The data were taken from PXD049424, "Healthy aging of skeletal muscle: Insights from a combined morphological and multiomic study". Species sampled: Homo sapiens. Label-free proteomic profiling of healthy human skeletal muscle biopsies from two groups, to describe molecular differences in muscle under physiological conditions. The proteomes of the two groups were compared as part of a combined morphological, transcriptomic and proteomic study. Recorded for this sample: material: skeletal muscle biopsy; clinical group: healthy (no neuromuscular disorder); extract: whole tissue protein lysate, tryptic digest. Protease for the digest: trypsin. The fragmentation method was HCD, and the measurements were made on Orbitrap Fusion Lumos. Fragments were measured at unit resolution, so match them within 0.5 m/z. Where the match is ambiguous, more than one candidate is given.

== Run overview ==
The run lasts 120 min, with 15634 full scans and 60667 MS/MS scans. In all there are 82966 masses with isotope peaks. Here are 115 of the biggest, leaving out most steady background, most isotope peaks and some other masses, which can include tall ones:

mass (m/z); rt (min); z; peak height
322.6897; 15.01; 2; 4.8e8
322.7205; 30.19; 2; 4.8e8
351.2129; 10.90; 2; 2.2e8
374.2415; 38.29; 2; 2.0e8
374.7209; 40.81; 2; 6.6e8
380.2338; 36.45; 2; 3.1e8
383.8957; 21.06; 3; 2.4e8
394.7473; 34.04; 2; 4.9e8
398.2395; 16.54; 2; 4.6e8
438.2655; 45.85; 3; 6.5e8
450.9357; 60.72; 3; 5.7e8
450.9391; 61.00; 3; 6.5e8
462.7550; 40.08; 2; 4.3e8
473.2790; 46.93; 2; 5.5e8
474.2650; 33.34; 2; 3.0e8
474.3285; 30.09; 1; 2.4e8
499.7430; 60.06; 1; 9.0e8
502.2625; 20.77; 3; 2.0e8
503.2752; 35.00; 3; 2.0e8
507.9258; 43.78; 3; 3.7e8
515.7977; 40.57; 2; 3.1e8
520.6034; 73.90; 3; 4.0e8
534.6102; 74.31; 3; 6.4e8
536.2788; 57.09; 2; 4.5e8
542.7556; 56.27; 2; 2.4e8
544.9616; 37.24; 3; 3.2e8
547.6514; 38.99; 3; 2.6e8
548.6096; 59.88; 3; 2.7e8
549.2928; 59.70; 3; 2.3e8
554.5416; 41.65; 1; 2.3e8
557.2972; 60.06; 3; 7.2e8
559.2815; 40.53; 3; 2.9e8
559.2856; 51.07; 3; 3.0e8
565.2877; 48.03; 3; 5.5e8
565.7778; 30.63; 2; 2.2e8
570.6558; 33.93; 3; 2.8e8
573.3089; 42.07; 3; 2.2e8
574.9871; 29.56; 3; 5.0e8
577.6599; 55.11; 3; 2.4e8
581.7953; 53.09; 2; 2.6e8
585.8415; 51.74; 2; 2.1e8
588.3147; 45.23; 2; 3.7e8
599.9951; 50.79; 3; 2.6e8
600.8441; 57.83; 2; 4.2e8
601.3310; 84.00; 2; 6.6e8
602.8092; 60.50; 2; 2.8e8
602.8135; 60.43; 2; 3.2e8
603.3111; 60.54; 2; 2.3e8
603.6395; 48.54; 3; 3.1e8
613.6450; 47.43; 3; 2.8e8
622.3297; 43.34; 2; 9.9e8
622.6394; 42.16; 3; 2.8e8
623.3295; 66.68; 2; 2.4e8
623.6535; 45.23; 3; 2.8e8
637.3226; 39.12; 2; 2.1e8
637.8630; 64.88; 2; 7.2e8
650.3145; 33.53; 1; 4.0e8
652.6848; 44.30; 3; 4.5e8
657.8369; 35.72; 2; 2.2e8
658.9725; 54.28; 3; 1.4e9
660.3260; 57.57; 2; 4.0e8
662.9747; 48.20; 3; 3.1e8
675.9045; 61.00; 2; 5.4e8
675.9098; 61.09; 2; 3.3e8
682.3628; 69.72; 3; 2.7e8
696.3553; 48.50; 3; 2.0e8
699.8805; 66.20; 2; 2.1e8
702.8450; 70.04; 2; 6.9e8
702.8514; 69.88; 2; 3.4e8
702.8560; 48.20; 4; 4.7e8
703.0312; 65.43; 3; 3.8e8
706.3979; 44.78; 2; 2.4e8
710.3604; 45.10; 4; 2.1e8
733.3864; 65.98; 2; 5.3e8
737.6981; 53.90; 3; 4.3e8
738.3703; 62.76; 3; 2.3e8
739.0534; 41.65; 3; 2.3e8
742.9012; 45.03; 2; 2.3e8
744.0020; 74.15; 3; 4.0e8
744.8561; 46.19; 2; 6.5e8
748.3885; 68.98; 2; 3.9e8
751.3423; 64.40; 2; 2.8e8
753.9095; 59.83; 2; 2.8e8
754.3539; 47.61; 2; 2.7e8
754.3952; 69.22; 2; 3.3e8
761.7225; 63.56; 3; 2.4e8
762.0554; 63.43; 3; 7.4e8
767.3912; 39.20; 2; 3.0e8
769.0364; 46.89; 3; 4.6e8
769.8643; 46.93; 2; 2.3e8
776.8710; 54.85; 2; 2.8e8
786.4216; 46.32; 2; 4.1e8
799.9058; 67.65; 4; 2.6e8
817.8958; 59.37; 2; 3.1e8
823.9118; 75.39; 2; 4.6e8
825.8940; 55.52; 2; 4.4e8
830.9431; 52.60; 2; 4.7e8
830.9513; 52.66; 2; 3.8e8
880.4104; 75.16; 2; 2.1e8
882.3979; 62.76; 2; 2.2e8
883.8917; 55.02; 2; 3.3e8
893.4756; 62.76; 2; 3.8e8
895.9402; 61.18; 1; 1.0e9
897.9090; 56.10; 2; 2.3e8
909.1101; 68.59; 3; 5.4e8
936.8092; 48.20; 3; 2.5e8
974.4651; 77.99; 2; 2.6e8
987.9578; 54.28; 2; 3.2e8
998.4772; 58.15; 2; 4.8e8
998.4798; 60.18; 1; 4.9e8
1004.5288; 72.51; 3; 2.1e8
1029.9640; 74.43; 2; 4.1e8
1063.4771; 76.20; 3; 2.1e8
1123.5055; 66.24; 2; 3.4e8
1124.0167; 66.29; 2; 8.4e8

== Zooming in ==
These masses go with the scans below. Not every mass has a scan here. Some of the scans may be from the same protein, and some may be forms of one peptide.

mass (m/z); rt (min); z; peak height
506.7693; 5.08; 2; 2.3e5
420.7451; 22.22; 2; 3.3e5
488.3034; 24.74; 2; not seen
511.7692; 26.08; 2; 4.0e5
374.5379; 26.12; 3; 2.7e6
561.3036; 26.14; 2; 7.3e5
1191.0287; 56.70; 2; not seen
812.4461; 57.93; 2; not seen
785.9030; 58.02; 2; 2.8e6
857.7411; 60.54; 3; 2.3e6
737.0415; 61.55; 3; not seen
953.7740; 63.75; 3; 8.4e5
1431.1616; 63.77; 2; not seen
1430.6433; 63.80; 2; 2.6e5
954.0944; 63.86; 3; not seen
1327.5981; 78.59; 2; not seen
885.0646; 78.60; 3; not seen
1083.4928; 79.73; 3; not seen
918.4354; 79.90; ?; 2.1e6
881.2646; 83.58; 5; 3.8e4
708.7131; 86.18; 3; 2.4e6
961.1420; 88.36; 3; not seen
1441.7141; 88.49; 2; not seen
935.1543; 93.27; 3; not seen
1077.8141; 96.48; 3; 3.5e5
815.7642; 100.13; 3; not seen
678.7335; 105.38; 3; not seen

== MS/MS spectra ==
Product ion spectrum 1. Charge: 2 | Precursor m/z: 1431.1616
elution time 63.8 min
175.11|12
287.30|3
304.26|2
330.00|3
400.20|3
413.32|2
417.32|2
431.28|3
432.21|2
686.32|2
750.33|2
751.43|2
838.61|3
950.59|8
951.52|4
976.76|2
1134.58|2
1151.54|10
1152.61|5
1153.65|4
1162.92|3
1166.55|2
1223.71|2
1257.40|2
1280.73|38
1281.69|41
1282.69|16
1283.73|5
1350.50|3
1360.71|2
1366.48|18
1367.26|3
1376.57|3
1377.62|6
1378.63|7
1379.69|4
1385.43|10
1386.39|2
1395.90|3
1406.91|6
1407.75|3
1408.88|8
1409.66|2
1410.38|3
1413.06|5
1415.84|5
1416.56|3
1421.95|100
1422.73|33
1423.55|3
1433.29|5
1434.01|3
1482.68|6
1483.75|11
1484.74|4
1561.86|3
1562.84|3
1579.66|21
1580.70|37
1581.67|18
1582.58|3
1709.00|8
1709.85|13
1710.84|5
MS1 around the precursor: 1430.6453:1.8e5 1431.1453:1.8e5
Peak assignments: 175.11 is y(1), 304.26 is y(2), 330.00 is b(3)-H2O, 400.20 is y(3)-NH3, 417.32 is y(3), 431.28 is b(4)-H2O, 750.33 is y(6), 950.59 is y(8), 951.52 is y(8) isotope, 1134.58 is b(9)-NH3, 1151.54 is b(9), 1152.61 is b(9) isotope, 1166.55 is y(10), 1223.71 is y(11), 1280.73 is y(12), 1360.71 is b(11)-NH3, 1377.62 is b(11), 1378.63 is y(13)-NH3, 1379.69 is y(13)-NH3 isotope, 1482.68 is y(14), 1579.66 is b(13)
Potential peptides:
#1 ESMTLC(+57.02)WSRPESDGGSEISGYIIER selected as M+2 - 0.99
From: Titin (TTN, Q8WZ42)

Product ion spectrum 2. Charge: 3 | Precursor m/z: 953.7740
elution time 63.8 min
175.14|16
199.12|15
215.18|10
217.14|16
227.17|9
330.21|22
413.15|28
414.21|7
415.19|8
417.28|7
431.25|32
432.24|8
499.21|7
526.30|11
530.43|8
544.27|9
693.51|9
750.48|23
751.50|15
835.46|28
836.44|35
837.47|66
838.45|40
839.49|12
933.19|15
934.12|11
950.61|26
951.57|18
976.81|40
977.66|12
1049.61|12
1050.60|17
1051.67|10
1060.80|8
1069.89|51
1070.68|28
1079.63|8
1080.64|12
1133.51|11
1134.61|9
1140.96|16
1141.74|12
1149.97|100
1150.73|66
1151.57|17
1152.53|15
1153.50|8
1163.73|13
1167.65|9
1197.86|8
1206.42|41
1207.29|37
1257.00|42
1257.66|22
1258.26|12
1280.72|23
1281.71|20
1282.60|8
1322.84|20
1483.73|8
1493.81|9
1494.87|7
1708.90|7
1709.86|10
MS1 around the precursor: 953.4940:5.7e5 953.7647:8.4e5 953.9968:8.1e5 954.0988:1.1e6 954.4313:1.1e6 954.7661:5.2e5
Peak assignments: 175.14 is y(1), 199.12 is b(2)-H2O, 217.14 is b(2), 330.21 is b(3)-H2O, 417.28 is y(3), 431.25 is b(4)-H2O, 432.24 is b(4)-H2O isotope, 530.43 is y(4), 544.27 is b(5)-H2O, 693.51 is y(5), 750.48 is y(6), 837.47 is y(7), 838.45 is y(7) isotope, 933.19 is y(17)^2, 950.61 is y(8), 951.57 is y(8) isotope, 976.81 is y(18)^2, 1060.80 is y(19)-H2O^2, 1069.89 is y(19)^2, 1079.63 is y(9), 1133.51 is b(9)-H2O, 1134.61 is b(9)-H2O isotope, 1149.97 is y(20)^2, 1206.42 is y(21)^2, 1257.00 is y(22)^2, 1280.72 is y(12), 1281.71 is y(12) isotope, 1708.90 is y(16)
Potential peptides:
#1 ESMTLC(+57.02)WSRPESDGGSEISGYIIER - 0.99
From: Titin (TTN, Q8WZ42)

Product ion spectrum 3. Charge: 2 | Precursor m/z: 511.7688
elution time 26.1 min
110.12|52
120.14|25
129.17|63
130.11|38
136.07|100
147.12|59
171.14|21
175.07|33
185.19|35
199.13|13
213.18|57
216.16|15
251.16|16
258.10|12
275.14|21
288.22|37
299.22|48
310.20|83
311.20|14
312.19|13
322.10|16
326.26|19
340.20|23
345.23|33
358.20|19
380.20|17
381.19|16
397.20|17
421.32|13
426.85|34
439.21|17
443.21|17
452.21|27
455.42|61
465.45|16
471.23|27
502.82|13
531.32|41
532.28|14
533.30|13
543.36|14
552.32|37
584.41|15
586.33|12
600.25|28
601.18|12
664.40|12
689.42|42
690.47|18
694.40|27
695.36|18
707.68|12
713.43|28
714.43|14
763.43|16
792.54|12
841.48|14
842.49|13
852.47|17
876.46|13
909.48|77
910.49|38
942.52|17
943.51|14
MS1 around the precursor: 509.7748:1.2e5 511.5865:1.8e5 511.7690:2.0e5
Peak assignments: 110.12 is imm H, 129.17 is y(1)-H2O, 136.07 is imm Y, 147.12 is y(1), 171.14 is b(2), 310.20 is y(2), 345.23 is y(5)^2, 426.85 is y(6)^2, 439.21 is y(3), 443.21 is a(4), 455.42 is y(7)^2, 471.23 is b(4), 502.82 is prec-H2O^2, 552.32 is y(4), 584.41 is b(5), 689.42 is y(5), 690.47 is y(5) isotope, 713.43 is b(6), 714.43 is b(6) isotope, 852.47 is y(6), 876.46 is b(7), 909.48 is y(7), 910.49 is y(7) isotope
Potential peptides:
#1 IGYHLEYK - 0.99
From: Titin (TTN, Q8WZ42)

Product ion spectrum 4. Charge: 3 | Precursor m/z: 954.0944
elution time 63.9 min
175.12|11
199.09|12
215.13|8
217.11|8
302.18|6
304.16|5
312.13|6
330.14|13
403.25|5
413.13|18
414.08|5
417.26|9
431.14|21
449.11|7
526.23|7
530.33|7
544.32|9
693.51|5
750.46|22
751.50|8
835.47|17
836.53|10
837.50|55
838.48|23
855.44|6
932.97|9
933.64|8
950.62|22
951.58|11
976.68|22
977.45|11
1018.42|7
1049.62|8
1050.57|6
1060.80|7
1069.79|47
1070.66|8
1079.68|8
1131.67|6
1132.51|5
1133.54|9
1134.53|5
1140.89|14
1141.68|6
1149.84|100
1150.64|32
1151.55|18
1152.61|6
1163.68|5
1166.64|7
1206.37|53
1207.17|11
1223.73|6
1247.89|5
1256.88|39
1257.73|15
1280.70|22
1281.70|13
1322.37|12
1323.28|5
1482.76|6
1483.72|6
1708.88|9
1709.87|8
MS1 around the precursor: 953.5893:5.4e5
Peak assignments: 175.12 is y(1), 199.09 is b(2)-H2O, 217.11 is b(2), 304.16 is y(2), 330.14 is b(3)-H2O, 417.26 is y(3), 431.14 is b(4)-H2O, 449.11 is b(4), 530.33 is y(4), 544.32 is b(5)-H2O, 693.51 is y(5), 750.46 is y(6), 751.50 is y(6) isotope, 837.50 is y(7), 838.48 is y(7) isotope, 932.97 is y(17)^2, 950.62 is y(8), 951.58 is y(8) isotope, 976.68 is y(18)^2, 1069.79 is y(19)^2, 1079.68 is y(9), 1133.54 is b(9)-H2O, 1149.84 is y(20)^2, 1166.64 is y(10), 1206.37 is y(21)^2, 1223.73 is y(11), 1256.88 is y(22)^2, 1280.70 is y(12), 1281.70 is y(12) isotope, 1322.37 is y(23)^2, 1482.76 is y(14), 1483.72 is y(14) isotope, 1708.88 is y(16), 1709.87 is y(16) isotope
Potential peptides:
#1 ESMTLC(+57.02)WSRPESDGGSEISGYIIER selected as M+1 - 0.45
From: Titin (TTN, Q8WZ42), if the peptide is right

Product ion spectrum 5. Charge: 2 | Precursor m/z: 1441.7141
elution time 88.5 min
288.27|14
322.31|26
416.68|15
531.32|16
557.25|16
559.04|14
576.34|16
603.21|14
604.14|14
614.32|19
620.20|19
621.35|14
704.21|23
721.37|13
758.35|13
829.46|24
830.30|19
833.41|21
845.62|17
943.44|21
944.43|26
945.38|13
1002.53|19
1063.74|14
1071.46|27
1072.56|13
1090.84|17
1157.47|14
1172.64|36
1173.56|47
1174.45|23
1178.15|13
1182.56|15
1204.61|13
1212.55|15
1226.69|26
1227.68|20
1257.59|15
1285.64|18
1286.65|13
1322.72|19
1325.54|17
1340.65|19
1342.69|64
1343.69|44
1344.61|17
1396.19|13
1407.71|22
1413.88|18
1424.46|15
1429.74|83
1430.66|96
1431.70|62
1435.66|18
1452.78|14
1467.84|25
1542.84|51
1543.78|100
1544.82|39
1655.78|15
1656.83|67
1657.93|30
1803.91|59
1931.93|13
Peak assignments: 288.27 is b(3)-H2O, 322.31 is y(2), 603.21 is b(6)-NH3, 614.32 is y(4), 620.20 is b(6), 721.37 is b(7), 829.46 is y(6), 833.41 is b(8)-NH3, 944.43 is y(7), 945.38 is y(7) isotope, 1172.64 is y(20)-H2O^2, 1173.56 is y(9), 1174.45 is y(9) isotope, 1226.69 is b(11), 1227.68 is b(11) isotope, 1286.65 is y(10), 1322.72 is b(12)-NH3, 1343.69 is y(11), 1344.61 is y(11) isotope, 1430.66 is y(12), 1431.70 is y(12) isotope, 1435.66 is b(13)-NH3, 1452.78 is b(13), 1543.78 is y(13), 1544.82 is y(13) isotope, 1656.83 is y(14), 1657.93 is y(14) isotope, 1803.91 is y(15), 1931.93 is y(16)
Potential peptides:
#1 ASFTNVTETQFIISGLTQN(+0.98)SQYEFR - 0.50
#2 ASFTNVTETQFIISGLTQ(+0.98)NSQYEFR - 0.15
#3 ASFTNVTETQFIISGLTQNSQ(+0.98)YEFR - 0.15
#4 ASFTNVTETQFIISGLTQNSQYEFR selected as M+1 - 0.10
A deamidated peptide is hard to tell from a heavier isotope of the unmodified one.
From: Titin (TTN, Q8WZ42)

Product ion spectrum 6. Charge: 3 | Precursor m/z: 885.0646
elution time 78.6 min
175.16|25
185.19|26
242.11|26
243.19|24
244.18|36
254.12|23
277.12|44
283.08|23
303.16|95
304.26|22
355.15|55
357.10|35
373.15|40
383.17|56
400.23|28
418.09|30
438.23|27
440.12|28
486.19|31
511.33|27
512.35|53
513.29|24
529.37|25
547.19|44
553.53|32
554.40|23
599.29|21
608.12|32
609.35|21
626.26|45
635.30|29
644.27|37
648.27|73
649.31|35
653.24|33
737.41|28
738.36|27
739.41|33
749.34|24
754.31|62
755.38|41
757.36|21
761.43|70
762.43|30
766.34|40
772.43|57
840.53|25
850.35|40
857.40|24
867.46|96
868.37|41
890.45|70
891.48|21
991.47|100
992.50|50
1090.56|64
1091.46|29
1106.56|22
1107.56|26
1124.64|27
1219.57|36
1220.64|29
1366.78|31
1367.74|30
Peak assignments: 175.16 is y(1), 303.16 is y(2), 400.23 is y(3)-H2O, 418.09 is y(3), 438.23 is b(3), 547.19 is y(4), 635.30 is b(10)-H2O^2 or b(5)-H2O, 644.27 is b(10)^2, 648.27 is y(5), 649.31 is y(5) isotope, 653.24 is b(5), 749.34 is b(6)-NH3, 761.43 is y(6), 762.43 is y(6) isotope, 766.34 is b(6), 890.45 is y(7), 891.48 is y(7) isotope, 991.47 is y(8), 992.50 is y(8) isotope, 1090.56 is y(9), 1091.46 is y(9) isotope, 1219.57 is y(10), 1220.64 is y(10) isotope, 1366.78 is y(11), 1367.74 is y(11) isotope
Potential peptides:
#1 C(+57.02)NYTNIQETYFEVTELTEDQR - 0.99
From: Titin (TTN, Q8WZ42)

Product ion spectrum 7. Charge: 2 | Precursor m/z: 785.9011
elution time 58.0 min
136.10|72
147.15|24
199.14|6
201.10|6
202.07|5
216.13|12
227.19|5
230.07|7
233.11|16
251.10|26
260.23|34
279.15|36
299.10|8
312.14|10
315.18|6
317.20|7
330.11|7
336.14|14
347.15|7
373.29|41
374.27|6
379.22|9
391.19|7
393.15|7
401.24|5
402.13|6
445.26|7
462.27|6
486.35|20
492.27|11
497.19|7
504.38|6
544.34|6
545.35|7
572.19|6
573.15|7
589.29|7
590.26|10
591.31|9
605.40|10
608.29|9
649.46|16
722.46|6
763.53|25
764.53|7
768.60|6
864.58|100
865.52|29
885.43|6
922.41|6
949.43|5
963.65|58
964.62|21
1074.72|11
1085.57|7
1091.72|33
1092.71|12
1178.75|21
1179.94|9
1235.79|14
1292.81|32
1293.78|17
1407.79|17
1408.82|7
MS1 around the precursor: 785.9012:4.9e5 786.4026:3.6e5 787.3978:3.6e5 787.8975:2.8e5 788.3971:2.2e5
Peak assignments: 147.15 is y(1), 251.10 is a(2), 260.23 is y(2), 279.15 is b(2), 336.14 is b(3), 373.29 is y(3), 374.27 is y(3) isotope, 393.15 is b(4), 462.27 is b(5)-H2O, 486.35 is y(4), 590.26 is b(6)-H2O, 608.29 is b(6), 649.46 is y(5), 763.53 is y(6), 764.53 is y(6) isotope, 864.58 is y(7), 865.52 is y(7) isotope, 922.41 is b(9), 963.65 is y(8), 964.62 is y(8) isotope, 1074.72 is y(9)-NH3, 1085.57 is b(10), 1091.72 is y(9), 1092.71 is y(9) isotope, 1178.75 is y(10), 1179.94 is y(10) isotope, 1235.79 is y(11), 1292.81 is y(12), 1293.78 is y(12) isotope, 1407.79 is y(13), 1408.82 is y(13) isotope
Potential peptides:
#1 YDGGSQVTNYILLK - 0.90
From: Titin (TTN, Q8WZ42)

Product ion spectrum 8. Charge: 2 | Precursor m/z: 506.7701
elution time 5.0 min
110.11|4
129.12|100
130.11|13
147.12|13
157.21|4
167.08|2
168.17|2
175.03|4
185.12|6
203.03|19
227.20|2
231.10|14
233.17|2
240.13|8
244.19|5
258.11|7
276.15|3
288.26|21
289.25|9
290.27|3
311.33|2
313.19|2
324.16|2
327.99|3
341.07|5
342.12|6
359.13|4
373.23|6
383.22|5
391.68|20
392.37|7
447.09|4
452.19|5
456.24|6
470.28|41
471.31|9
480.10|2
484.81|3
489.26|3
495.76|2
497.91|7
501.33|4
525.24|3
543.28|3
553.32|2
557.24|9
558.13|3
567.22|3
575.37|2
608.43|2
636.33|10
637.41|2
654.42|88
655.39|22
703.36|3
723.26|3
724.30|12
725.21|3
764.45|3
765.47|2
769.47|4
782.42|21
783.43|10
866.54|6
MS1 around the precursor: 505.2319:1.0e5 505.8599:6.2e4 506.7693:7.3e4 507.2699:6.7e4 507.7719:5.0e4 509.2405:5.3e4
Peak assignments: 129.12 is y(1)-H2O, 147.12 is y(1), 203.03 is a(2), 231.10 is b(2), 258.11 is y(2)-H2O, 276.15 is y(2), 342.12 is b(3)-NH3, 359.13 is b(3), 373.23 is y(3), 391.68 is y(7)^2, 452.19 is y(4)-H2O, 456.24 is b(4), 470.28 is y(4), 471.31 is y(4) isotope, 525.24 is b(5)-H2O, 543.28 is b(5), 557.24 is y(5), 558.13 is y(5) isotope, 636.33 is y(6)-H2O, 654.42 is y(6), 655.39 is y(6) isotope, 764.45 is y(7)-H2O, 782.42 is y(7), 783.43 is y(7) isotope, 866.54 is b(8)
Potential peptides:
#1 TEKPSPPEK - 0.99
From: Titin (TTN, Q8WZ42)

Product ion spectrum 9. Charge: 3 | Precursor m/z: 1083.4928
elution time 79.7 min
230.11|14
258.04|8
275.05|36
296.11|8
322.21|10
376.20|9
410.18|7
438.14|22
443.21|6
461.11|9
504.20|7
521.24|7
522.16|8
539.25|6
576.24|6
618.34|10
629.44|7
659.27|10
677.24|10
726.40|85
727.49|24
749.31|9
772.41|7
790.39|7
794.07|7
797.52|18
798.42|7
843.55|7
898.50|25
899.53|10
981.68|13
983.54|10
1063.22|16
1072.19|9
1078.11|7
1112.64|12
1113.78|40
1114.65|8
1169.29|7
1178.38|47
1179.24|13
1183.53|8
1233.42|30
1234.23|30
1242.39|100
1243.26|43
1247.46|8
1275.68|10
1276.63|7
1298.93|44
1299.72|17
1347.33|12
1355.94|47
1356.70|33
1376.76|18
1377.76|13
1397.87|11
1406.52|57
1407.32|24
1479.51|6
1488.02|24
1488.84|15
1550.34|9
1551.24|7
Compared with scan 6, this peptide measures about 595.28 Da heavier. Shared peaks include that scan's b(3). Shifted by that mass: scan 6's y(2) to 898.50 (y(6) here), y(6) to 1356.70 (y(10) here).
Peak assignments: 258.04 is b(2)-NH3, 275.05 is b(2), 322.21 is y(2), 410.18 is a(3), 438.14 is b(3), 521.24 is b(4)-H2O, 522.16 is b(4)-NH3, 539.25 is b(4), 749.31 is b(6)-NH3, 794.07 is y(12)^2, 843.55 is y(13)^2, 898.50 is y(6), 899.53 is y(6) isotope, 981.68 is y(15)^2, 1063.22 is y(16)^2, 1113.78 is y(17)^2, 1178.38 is y(18)^2, 1242.39 is y(19)^2, 1298.93 is y(20)^2, 1355.94 is y(21)^2, 1356.70 is y(10), 1406.52 is y(22)^2, 1488.02 is y(23)^2
Potential peptides:
#1 C(+57.02)NYTNIQETYFEVTELTEDQRYEFR - 0.99
From: Titin (TTN, Q8WZ42)

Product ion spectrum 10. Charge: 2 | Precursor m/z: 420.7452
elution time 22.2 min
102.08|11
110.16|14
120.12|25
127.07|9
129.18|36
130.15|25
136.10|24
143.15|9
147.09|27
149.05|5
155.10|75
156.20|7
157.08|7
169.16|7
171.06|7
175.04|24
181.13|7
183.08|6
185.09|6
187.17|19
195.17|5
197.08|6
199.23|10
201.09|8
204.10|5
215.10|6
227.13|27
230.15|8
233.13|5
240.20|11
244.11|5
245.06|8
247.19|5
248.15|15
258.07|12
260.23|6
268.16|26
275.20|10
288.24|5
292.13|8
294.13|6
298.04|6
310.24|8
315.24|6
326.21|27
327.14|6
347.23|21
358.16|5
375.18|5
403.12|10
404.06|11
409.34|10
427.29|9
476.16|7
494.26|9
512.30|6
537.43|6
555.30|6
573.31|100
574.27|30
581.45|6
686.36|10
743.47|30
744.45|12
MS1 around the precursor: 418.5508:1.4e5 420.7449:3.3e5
Peak assignments: 127.07 is a(2), 129.18 is y(1)-H2O, 147.09 is y(1), 155.10 is b(2), 230.15 is y(2)-H2O, 240.20 is a(3), 248.15 is y(2), 268.16 is b(3), 347.23 is y(3), 494.26 is b(5), 555.30 is y(5)-H2O, 573.31 is y(5), 574.27 is y(5) isotope, 686.36 is y(6), 743.47 is y(7), 744.45 is y(7) isotope
Potential peptides:
#1 PGIPEVTK - 0.99
From: Titin (TTN, Q8WZ42)

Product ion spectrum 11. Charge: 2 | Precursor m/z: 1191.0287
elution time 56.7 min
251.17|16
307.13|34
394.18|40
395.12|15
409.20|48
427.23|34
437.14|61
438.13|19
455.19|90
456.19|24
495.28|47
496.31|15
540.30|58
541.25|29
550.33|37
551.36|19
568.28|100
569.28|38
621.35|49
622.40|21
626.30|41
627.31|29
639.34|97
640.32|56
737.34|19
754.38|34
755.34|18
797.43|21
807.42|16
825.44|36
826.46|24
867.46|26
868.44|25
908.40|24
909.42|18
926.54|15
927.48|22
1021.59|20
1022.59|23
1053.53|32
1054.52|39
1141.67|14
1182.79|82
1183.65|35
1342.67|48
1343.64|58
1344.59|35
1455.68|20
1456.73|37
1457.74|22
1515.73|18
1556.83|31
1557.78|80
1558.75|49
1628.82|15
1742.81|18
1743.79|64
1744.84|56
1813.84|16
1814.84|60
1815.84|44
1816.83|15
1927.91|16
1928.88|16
Peak assignments: 307.13 is y(2), 394.18 is y(3), 427.23 is a(4), 437.14 is b(4)-H2O, 438.13 is b(4)-H2O isotope, 455.19 is b(4), 456.19 is b(4) isotope, 495.28 is y(4), 496.31 is y(4) isotope, 540.30 is a(5), 550.33 is b(5)-H2O, 568.28 is b(5), 569.28 is b(5) isotope, 621.35 is b(6)-H2O, 622.40 is b(6)-H2O isotope, 626.30 is y(5), 639.34 is b(6), 737.34 is y(6)-NH3, 754.38 is y(6), 755.34 is y(6) isotope, 797.43 is a(7), 807.42 is b(7)-H2O, 825.44 is b(7), 826.46 is b(7) isotope, 867.46 is y(7), 908.40 is b(8)-H2O, 909.42 is b(8)-H2O isotope, 926.54 is b(8), 1021.59 is b(9)-H2O, 1053.53 is y(9), 1342.67 is y(11), 1455.68 is y(12), 1556.83 is y(13), 1742.81 is y(14), 1813.84 is y(15)
Potential peptides:
#1 ETSHLAWTIC(+57.02)EGELQMTSC(+57.02)K - 0.99
From: Titin (TTN, Q8WZ42)

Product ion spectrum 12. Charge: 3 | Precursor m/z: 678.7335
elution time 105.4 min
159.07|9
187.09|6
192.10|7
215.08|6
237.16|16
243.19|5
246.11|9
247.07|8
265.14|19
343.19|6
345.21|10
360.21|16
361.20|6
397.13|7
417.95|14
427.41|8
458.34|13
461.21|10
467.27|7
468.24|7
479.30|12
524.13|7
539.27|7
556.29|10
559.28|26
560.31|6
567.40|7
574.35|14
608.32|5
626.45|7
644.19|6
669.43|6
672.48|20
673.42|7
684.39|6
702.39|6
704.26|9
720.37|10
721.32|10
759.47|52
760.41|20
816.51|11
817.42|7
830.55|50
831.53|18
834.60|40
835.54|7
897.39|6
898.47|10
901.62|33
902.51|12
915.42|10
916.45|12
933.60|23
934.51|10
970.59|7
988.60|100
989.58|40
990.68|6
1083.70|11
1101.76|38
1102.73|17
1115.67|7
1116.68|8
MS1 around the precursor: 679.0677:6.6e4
Peak assignments: 237.16 is a(2), 246.11 is y(2), 265.14 is b(2), 345.21 is y(3), 360.21 is b(3)-H2O, 417.95 is b(7)^2, 458.34 is y(4), 461.21 is b(4)-H2O, 479.30 is b(4), 559.28 is y(5), 560.31 is y(5) isotope, 567.40 is b(10)^2, 574.35 is b(5)-H2O, 672.48 is y(6), 673.42 is y(6) isotope, 702.39 is b(6)-H2O, 720.37 is b(6), 759.47 is y(7), 760.41 is y(7) isotope, 816.51 is b(7)-H2O, 830.55 is y(8), 831.53 is y(8) isotope, 834.60 is b(7), 835.54 is b(7) isotope, 901.62 is y(9), 902.51 is y(9) isotope, 915.42 is b(8)-H2O, 916.45 is b(8)-NH3, 933.60 is b(8), 934.51 is b(8) isotope, 970.59 is y(10)-H2O, 988.60 is y(10), 989.58 is y(10) isotope, 1083.70 is y(11)-H2O, 1101.76 is y(11), 1102.73 is y(11) isotope, 1115.67 is b(10)-H2O
Potential peptides:
#1 YTLTIQNVLSAASLTLVVK - 0.99
From: Titin (TTN, Q8WZ42)

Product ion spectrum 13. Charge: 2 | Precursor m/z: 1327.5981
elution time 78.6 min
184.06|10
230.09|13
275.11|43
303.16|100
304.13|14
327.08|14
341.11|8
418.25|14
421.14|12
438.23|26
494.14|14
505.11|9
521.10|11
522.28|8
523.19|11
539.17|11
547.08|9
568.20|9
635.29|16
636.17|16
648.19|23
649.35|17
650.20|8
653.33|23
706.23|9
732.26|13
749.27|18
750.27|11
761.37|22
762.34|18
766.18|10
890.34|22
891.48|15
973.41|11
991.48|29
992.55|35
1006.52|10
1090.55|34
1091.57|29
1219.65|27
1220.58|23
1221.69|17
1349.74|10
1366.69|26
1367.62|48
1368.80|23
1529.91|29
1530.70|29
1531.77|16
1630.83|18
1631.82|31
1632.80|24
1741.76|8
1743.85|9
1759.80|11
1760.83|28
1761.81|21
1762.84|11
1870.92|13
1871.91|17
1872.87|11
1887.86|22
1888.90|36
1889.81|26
Peak assignments: 275.11 is b(2), 303.16 is y(2), 418.25 is y(3), 421.14 is b(3)-NH3, 438.23 is b(3), 521.10 is b(4)-H2O, 539.17 is b(4), 635.29 is b(5)-H2O, 636.17 is b(5)-NH3, 648.19 is y(5), 653.33 is b(5), 749.27 is b(6)-NH3, 750.27 is b(6)-NH3 isotope, 761.37 is y(6), 766.18 is b(6), 890.34 is y(7), 891.48 is y(7) isotope, 973.41 is y(8)-H2O, 991.48 is y(8), 1006.52 is b(8)-NH3, 1090.55 is y(9), 1091.57 is y(9) isotope, 1219.65 is y(10), 1220.58 is y(10) isotope, 1366.69 is y(11), 1630.83 is y(13), 1741.76 is y(14)-H2O, 1759.80 is y(14), 1870.92 is y(15)-NH3, 1871.91 is y(15)-NH3 isotope, 1887.86 is y(15)
Potential peptides:
#1 C(+57.02)NYTNIQETYFEVTELTEDQR selected as M+1 - 0.98
From: Titin (TTN, Q8WZ42)

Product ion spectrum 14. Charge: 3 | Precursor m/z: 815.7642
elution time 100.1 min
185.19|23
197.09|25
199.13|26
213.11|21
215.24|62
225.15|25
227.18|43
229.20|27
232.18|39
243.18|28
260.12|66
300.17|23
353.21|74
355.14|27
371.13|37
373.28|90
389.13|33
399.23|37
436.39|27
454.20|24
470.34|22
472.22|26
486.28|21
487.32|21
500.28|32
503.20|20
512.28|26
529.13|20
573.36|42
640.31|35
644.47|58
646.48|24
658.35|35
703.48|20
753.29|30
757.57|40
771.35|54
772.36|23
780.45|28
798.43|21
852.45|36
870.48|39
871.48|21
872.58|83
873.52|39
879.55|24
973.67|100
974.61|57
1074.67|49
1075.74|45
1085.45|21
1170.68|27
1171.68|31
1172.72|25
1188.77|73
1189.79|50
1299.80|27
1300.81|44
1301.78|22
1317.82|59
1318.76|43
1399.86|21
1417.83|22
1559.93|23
Peak assignments: 215.24 is a(2), 225.15 is b(2)-H2O, 243.18 is b(2), 260.12 is y(2), 353.21 is b(3)-H2O, 371.13 is b(3), 373.28 is y(3), 454.20 is b(4)-H2O, 472.22 is b(4), 486.28 is y(4), 573.36 is y(5), 640.31 is b(6)-NH3, 644.47 is y(6), 757.57 is y(7), 852.45 is b(8)-NH3, 872.58 is y(8), 873.52 is y(8) isotope, 973.67 is y(9), 974.61 is y(9) isotope, 1074.67 is y(10), 1170.68 is y(11)-H2O, 1188.77 is y(11), 1189.79 is y(11) isotope, 1317.82 is y(12), 1318.76 is y(12) isotope
Potential peptides:
#1 ELQTNALVC(+57.02)VENTTDLASILIK - 0.90
From: Titin (TTN, Q8WZ42)

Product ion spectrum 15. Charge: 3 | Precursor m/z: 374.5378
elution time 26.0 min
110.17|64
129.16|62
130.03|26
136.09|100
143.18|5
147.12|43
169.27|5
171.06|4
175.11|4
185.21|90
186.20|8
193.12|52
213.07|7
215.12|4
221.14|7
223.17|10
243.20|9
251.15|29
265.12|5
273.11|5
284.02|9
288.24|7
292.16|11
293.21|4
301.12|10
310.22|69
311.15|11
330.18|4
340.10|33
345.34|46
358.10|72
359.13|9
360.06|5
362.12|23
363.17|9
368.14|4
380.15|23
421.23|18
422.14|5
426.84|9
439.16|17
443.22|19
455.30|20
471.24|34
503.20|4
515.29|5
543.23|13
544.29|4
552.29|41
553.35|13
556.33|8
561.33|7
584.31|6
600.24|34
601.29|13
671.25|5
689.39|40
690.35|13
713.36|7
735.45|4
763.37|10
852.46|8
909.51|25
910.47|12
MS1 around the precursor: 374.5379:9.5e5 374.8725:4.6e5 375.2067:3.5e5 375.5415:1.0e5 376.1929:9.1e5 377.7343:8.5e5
Relative to scan 3, this peptide measures about 99.07 Da heavier. The two peak together, so the shorter may have broken off the longer in the ion source. The peaks in common include scan 3's y(3), y(4), y(5), y(5)^2, y(6), y(6)^2, y(7) and y(7)^2.
Peak assignments: 110.17 is imm H, 129.16 is y(1)-H2O, 136.09 is imm Y, 147.12 is y(1), 185.21 is a(2), 213.07 is b(2), 292.16 is y(2)-H2O, 310.22 is y(2), 345.34 is y(5)^2, 421.23 is y(3)-H2O, 422.14 is y(3)-H2O isotope, 426.84 is y(6)^2, 439.16 is y(3), 455.30 is y(7)^2, 552.29 is y(4), 553.35 is y(4) isotope, 689.39 is y(5), 690.35 is y(5) isotope, 852.46 is y(6), 909.51 is y(7), 910.47 is y(7) isotope
Potential peptides:
#1 VIGYHLEYK - 0.99
From: Titin (TTN, Q8WZ42)

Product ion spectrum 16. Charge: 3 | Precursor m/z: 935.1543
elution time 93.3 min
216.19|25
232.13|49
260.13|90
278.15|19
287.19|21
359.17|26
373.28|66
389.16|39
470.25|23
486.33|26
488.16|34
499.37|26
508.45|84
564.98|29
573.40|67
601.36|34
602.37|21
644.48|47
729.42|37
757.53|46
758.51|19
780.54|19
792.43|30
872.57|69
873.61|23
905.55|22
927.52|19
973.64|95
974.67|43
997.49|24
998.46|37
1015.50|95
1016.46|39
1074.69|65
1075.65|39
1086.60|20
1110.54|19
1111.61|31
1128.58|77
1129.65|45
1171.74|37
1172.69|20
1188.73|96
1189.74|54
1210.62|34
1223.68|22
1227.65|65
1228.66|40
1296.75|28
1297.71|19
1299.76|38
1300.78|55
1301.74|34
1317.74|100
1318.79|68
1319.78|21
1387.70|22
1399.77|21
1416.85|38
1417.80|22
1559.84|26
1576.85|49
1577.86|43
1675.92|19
Relative to scan 14, the neutral mass is about 358.17 Da heavier. Recurring here: that scan's y(5), y(6), y(7), y(8), y(9), y(10), y(11) and y(12). Shifted by that mass: scan 14's b(2) to 601.36 (b(5) here), b(3) to 729.42 (b(6) here).
Peak assignments: 260.13 is y(2), 287.19 is y(5)^2, 359.17 is b(3), 373.28 is y(3), 470.25 is b(4)-H2O, 486.33 is y(4), 488.16 is b(4), 499.37 is b(9)-H2O^2, 508.45 is b(9)^2, 564.98 is b(10)^2, 573.40 is y(5), 601.36 is b(5), 644.48 is y(6), 729.42 is b(6), 757.53 is y(7), 758.51 is y(7) isotope, 872.57 is y(8), 873.61 is y(8) isotope, 927.52 is b(8)-NH3, 973.64 is y(9), 974.67 is y(9) isotope, 997.49 is b(9)-H2O, 998.46 is b(9)-NH3, 1015.50 is b(9), 1016.46 is b(9) isotope, 1074.69 is y(10), 1075.65 is y(10) isotope, 1110.54 is b(10)-H2O, 1128.58 is b(10), 1129.65 is b(10) isotope, 1188.73 is y(11), 1189.74 is y(11) isotope, 1210.62 is b(11)-NH3, 1227.65 is b(11), 1228.66 is b(11) isotope, 1317.74 is y(12), 1318.79 is y(12) isotope, 1387.70 is b(12), 1399.77 is y(13)-NH3, 1416.85 is y(13), 1417.80 is y(13) isotope, 1559.84 is y(14)-NH3, 1576.85 is y(14), 1577.86 is y(14) isotope, 1675.92 is y(15)
Potential peptides:
#1 DDKELQTNALVC(+57.02)VENTTDLASILIK - 0.99
From: Titin (TTN, Q8WZ42)

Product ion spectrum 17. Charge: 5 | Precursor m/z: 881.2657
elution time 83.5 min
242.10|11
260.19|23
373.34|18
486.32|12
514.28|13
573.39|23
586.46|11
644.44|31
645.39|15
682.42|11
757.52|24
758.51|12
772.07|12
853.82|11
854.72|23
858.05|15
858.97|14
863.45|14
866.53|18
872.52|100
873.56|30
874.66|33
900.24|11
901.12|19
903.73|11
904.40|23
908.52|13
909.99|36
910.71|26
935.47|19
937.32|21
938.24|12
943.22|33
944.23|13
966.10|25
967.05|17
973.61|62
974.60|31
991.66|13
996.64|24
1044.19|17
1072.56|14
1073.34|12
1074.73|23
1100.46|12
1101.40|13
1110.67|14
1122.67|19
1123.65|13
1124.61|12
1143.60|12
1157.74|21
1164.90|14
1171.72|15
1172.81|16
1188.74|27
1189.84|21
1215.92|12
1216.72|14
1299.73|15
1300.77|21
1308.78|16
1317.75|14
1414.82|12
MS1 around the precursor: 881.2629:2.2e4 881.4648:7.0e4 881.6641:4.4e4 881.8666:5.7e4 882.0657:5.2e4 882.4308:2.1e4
Relative to scan 16, the neutral mass is about 1598.85 Da heavier. Recurring here: scan 16's y(5), y(6), y(7), y(8), y(9), y(10), y(11) and y(12).
Peak assignments: 242.10 is b(3) or y(2)-H2O, 260.19 is y(2), 373.34 is y(3), 486.32 is y(4) or a(6), 514.28 is b(6), 573.39 is y(5), 644.44 is y(6), 645.39 is y(6) isotope, 682.42 is b(8), 757.52 is y(7), 758.51 is y(7) isotope, 858.05 is b(16)^2, 863.45 is b(10)-NH3, 872.52 is y(8), 873.56 is y(8) isotope, 909.99 is b(25)^3, 935.47 is y(25)^3, 943.22 is b(26)^3, 973.61 is y(9), 974.60 is y(9) isotope, 1044.19 is b(19)^2, 1072.56 is b(29)^3, 1074.73 is y(10), 1100.46 is b(20)^2, 1122.67 is b(12), 1123.65 is b(12) isotope, 1164.90 is b(21)^2, 1188.74 is y(11), 1189.84 is y(11) isotope, 1299.73 is y(12)-H2O, 1308.78 is b(13), 1317.75 is y(12)
Potential peptides:
#1 AGISGKPAPTIEWYKDDKELQTNALVC(+57.02)VENTTDLASILIK - 0.99
From: Titin (TTN, Q8WZ42)

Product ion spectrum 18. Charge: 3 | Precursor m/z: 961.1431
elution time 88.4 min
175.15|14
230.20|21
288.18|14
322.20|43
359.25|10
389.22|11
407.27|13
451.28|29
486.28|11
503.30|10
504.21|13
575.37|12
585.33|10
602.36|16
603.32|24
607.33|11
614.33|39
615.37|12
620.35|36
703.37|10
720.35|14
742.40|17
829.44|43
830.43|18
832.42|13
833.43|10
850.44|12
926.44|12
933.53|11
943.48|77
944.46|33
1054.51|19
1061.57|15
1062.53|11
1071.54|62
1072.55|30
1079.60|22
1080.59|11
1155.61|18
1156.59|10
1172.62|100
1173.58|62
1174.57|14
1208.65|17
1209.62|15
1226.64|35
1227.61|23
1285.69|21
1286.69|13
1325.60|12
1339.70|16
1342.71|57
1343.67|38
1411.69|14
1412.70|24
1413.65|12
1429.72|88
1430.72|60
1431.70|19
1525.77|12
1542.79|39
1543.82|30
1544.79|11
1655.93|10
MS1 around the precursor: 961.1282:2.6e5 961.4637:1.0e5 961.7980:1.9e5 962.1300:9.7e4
Peak assignments: 175.15 is y(1), 288.18 is b(3)-H2O, 322.20 is y(2), 389.22 is b(4)-H2O, 407.27 is b(4), 451.28 is y(3), 503.30 is b(5)-H2O, 504.21 is b(5)-NH3, 602.36 is b(6)-H2O, 603.32 is b(6)-NH3, 614.33 is y(4), 615.37 is y(4) isotope, 620.35 is b(6), 703.37 is b(7)-H2O, 742.40 is y(5), 829.44 is y(6), 830.43 is y(6) isotope, 832.42 is b(8)-H2O, 850.44 is b(8), 926.44 is y(7)-NH3, 933.53 is b(9)-H2O, 943.48 is y(7), 944.46 is y(7) isotope, 1054.51 is y(8)-NH3, 1061.57 is b(10)-H2O or b(20)-H2O^2, 1071.54 is y(8), 1072.55 is y(8) isotope, 1079.60 is b(10), 1080.59 is b(10) isotope, 1155.61 is y(9)-NH3, 1156.59 is y(9)-NH3 isotope, 1172.62 is y(9), 1173.58 is y(9) isotope, 1208.65 is b(11)-H2O, 1226.64 is b(11), 1227.61 is b(11) isotope, 1285.69 is y(10), 1286.69 is y(10) isotope, 1325.60 is y(11)-NH3, 1339.70 is b(12), 1342.71 is y(11), 1343.67 is y(11) isotope, 1411.69 is y(12)-H2O, 1412.70 is y(12)-NH3, 1413.65 is y(12)-NH3 isotope, 1429.72 is y(12), 1430.72 is y(12) isotope, 1525.77 is y(13)-NH3, 1542.79 is y(13), 1543.82 is y(13) isotope, 1655.93 is y(14)
Potential peptides:
#1 ASFTNVTETQFIISGLTQNSQYEFR - 0.99
From: Titin (TTN, Q8WZ42)

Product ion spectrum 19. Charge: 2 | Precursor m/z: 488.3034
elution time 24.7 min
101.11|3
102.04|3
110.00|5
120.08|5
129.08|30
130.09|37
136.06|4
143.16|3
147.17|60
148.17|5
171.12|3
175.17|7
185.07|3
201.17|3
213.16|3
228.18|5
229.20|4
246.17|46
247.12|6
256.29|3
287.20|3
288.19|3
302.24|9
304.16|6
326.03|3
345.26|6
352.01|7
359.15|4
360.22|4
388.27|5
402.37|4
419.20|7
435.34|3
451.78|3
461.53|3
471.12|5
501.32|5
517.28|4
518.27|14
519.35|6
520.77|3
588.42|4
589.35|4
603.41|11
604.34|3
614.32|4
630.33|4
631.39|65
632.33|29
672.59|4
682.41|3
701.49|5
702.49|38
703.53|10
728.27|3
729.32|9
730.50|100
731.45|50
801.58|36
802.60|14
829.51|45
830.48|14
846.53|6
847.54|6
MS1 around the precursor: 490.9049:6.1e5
Peak assignments: 129.08 is y(1)-H2O, 130.09 is y(1)-NH3, 147.17 is y(1), 228.18 is y(2)-H2O, 246.17 is y(2), 287.20 is b(2)-NH3, 304.16 is b(2), 345.26 is y(3), 419.20 is b(3), 501.32 is b(4)-NH3, 518.27 is b(4), 519.35 is b(4) isotope, 603.41 is a(5), 614.32 is b(5)-NH3, 631.39 is b(5), 632.33 is b(5) isotope, 730.50 is b(6), 731.45 is b(6) isotope, 829.51 is b(7), 830.48 is b(7) isotope
Potential peptides:
#1 FRDVIVVK - 0.99
From: Titin (TTN, Q8WZ42)

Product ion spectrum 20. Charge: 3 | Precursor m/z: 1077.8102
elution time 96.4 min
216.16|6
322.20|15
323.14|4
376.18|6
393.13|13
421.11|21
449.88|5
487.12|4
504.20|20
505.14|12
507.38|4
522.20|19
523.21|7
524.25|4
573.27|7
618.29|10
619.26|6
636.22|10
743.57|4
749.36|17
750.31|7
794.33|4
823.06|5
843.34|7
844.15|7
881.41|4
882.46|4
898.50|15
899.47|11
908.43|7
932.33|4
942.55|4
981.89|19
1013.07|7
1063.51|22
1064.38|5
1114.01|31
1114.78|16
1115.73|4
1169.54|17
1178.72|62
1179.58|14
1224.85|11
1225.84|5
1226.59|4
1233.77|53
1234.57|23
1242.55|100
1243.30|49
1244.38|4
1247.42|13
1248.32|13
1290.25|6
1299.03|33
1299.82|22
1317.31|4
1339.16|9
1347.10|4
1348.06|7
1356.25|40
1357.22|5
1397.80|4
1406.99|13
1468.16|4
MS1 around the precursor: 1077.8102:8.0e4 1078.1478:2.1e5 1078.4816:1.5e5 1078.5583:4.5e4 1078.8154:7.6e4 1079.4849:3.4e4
Compared with scan 9, the neutral mass is about 17.05 Da lighter. The peaks in common include scan 9's y(2), y(6), y(13)^2, y(15)^2, y(17)^2, y(19)^2 and y(20)^2. Shifted by that mass: that scan's b(3) to 421.11, b(4) to 522.20.
Peak assignments: 322.20 is y(2), 393.13 is a(3), 421.11 is b(3), 449.88 is y(6)^2, 504.20 is b(4)-H2O, 507.38 is y(7)^2, 522.20 is b(4), 523.21 is b(4) isotope, 618.29 is b(5)-H2O, 636.22 is b(5), 743.57 is y(11)^2, 749.36 is b(6), 750.31 is b(6) isotope, 843.34 is y(13)^2, 881.41 is y(6)-NH3, 898.50 is y(6), 899.47 is y(6) isotope, 908.43 is y(14)^2, 981.89 is y(15)^2, 1114.01 is y(17)^2, 1226.59 is y(9)-NH3, 1242.55 is y(19)^2, 1299.03 is y(20)^2
Potential peptides:
#1 C(+39.99)NYTNIQETYFEVTELTEDQRYEFR - 0.70
From: Titin (TTN, Q8WZ42), if the peptide is right

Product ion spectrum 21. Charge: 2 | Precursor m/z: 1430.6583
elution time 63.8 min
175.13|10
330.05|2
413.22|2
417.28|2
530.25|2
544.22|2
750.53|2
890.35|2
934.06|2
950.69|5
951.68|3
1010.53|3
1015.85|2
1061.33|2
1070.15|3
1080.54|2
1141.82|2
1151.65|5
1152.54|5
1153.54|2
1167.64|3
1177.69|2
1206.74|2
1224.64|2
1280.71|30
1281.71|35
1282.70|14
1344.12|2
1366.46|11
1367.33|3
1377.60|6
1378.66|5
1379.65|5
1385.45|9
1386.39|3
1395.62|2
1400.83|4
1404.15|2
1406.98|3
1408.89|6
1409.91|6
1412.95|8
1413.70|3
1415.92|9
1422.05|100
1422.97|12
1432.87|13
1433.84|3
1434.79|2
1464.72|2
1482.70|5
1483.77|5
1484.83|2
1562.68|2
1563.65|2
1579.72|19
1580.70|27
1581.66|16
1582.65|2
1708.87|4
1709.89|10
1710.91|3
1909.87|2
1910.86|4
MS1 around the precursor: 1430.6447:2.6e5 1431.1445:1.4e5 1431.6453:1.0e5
Peak assignments: 175.13 is y(1), 417.28 is y(3), 750.53 is y(6), 950.69 is y(8), 951.68 is y(8) isotope, 1151.65 is b(9), 1206.74 is y(11)-NH3, 1280.71 is y(12), 1422.05 is prec-NH3^2, 1482.70 is y(14), 1483.77 is y(14) isotope, 1579.72 is b(13), 1708.87 is y(16), 1909.87 is b(17)
Potential peptides:
#1 ESMTLC(+57.02)WSRPESDGGSEISGYIIER selected as M+1 - 0.90
From: Titin (TTN, Q8WZ42)

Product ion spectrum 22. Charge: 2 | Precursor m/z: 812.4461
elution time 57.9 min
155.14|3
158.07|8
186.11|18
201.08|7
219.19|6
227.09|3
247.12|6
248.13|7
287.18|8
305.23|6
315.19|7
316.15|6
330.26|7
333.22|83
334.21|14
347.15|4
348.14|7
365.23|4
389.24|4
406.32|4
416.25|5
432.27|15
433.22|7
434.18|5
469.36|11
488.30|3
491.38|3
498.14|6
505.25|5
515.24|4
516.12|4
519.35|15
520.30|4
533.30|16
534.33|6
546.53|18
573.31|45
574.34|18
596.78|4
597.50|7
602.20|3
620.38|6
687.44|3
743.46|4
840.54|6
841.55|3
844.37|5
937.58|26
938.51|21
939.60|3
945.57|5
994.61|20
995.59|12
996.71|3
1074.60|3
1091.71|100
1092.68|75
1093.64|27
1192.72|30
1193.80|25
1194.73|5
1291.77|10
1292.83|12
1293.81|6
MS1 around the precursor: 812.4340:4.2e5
Against scan 10, the neutral mass is about 783.40 Da heavier. Shared peaks include that scan's y(2), y(3), y(5) and y(7).
Peak assignments: 158.07 is a(2), 186.11 is b(2), 248.13 is y(2), 305.23 is a(3), 315.19 is b(3)-H2O, 330.26 is y(3)-NH3, 333.22 is b(3), 347.15 is y(3), 432.27 is b(4), 469.36 is y(9)^2, 505.25 is a(5), 515.24 is b(5)-H2O, 533.30 is b(5), 534.33 is b(5) isotope, 546.53 is y(11)^2, 573.31 is y(5), 574.34 is y(5) isotope, 687.44 is b(7), 743.46 is y(7), 840.54 is y(8), 841.55 is y(8) isotope, 937.58 is y(9), 994.61 is y(10), 995.59 is y(10) isotope, 1074.60 is y(11)-NH3, 1091.71 is y(11), 1092.68 is y(11) isotope, 1192.72 is y(12), 1193.80 is y(12) isotope, 1291.77 is y(13)
Potential peptides:
#1 NAFVTPGPPGIPEVTK - 0.90
From: Titin (TTN, Q8WZ42)

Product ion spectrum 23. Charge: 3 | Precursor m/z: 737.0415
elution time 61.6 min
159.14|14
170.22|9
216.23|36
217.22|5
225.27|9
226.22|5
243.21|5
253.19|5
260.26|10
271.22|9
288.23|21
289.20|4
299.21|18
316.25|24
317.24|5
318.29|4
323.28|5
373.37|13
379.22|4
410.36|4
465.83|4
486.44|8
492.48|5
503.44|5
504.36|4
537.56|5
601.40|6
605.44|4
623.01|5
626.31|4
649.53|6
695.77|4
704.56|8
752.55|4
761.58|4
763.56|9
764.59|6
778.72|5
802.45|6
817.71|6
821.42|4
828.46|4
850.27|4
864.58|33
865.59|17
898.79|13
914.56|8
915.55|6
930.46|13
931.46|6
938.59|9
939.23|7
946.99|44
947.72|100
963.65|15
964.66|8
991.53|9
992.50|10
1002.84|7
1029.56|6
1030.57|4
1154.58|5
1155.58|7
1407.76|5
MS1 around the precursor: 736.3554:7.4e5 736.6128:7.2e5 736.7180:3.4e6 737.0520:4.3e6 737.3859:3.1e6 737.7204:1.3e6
Peak assignments: 159.14 is imm W, 243.21 is y(2)-NH3, 260.26 is y(2), 288.23 is a(2), 299.21 is b(2)-NH3, 316.25 is b(2), 373.37 is y(3), 486.44 is y(4), 649.53 is y(5), 865.59 is y(7), 898.79 is y(16)^2, 938.59 is y(17)-H2O^2, 947.72 is y(17)^2, 1030.57 is b(9)
Potential peptides:
#1 WEPPKYDGGSQVTN(+0.98)YILLK - 0.30
#2 WEPPKYDGGSQ(+0.98)VTNYILLK - 0.30
#3 WEPPKYDGGSQVTNYILLK selected as M+1 - 0.20
From: Titin (TTN, Q8WZ42)

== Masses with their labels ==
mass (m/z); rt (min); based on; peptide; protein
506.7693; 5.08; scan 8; TEKPSPPEK; TTN
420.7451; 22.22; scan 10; PGIPEVTK; TTN
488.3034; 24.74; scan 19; FRDVIVVK; TTN
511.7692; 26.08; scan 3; IGYHLEYK; TTN
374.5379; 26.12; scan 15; VIGYHLEYK; TTN
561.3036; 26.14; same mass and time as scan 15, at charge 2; VIGYHLEYK; TTN
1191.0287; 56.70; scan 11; ETSHLAWTIC(+57.02)EGELQMTSC(+57.02)K; TTN
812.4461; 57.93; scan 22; NAFVTPGPPGIPEVTK; TTN
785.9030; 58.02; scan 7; YDGGSQVTNYILLK; TTN
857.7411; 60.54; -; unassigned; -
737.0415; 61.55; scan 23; WEPPKYDGGSQVTN(+0.98)YILLK (modification uncertain); TTN
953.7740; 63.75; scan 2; ESMTLC(+57.02)WSRPESDGGSEISGYIIER; TTN
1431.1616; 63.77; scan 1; ESMTLC(+57.02)WSRPESDGGSEISGYIIER selected as M+2; TTN
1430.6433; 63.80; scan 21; ESMTLC(+57.02)WSRPESDGGSEISGYIIER selected as M+1; TTN
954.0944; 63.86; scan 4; ESMTLC(+57.02)WSRPESDGGSEISGYIIER selected as M+1 (only a guess); TTN, if the peptide is right
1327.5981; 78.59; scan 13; C(+57.02)NYTNIQETYFEVTELTEDQR selected as M+1; TTN
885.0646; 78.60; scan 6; C(+57.02)NYTNIQETYFEVTELTEDQR; TTN
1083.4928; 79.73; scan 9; C(+57.02)NYTNIQETYFEVTELTEDQRYEFR; TTN
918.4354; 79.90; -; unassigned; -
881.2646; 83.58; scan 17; AGISGKPAPTIEWYKDDKELQTNALVC(+57.02)VENTTDLASILIK; TTN
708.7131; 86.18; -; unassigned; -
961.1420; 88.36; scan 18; ASFTNVTETQFIISGLTQNSQYEFR; TTN
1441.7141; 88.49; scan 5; ASFTNVTETQFIISGLTQN(+0.98)SQYEFR (uncertain); TTN
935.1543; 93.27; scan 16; DDKELQTNALVC(+57.02)VENTTDLASILIK; TTN
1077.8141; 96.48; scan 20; C(+39.99)NYTNIQETYFEVTELTEDQRYEFR (uncertain); TTN, if the peptide is right
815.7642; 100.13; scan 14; ELQTNALVC(+57.02)VENTTDLASILIK; TTN
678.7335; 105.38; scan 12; YTLTIQNVLSAASLTLVVK; TTN

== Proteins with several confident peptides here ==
- Scans 1, 2, 3, 5, 6, 7, 8, 9, 10, 11, 12, 13, 14, 15, 16, 17, 18, 19, 21, 22 and 23: 17 peptides of Titin (TTN, Q8WZ42). These scans cover residues 26545-26553, 26661-26685, 26722-26729, 26851-26870, 26924-26948, 27182-27200, 27299-27307, 27518-27536, 27744-27768, 27821-27860 and 27988-28003 of its 34350 residues. Scans 4 and 20 may belong here too.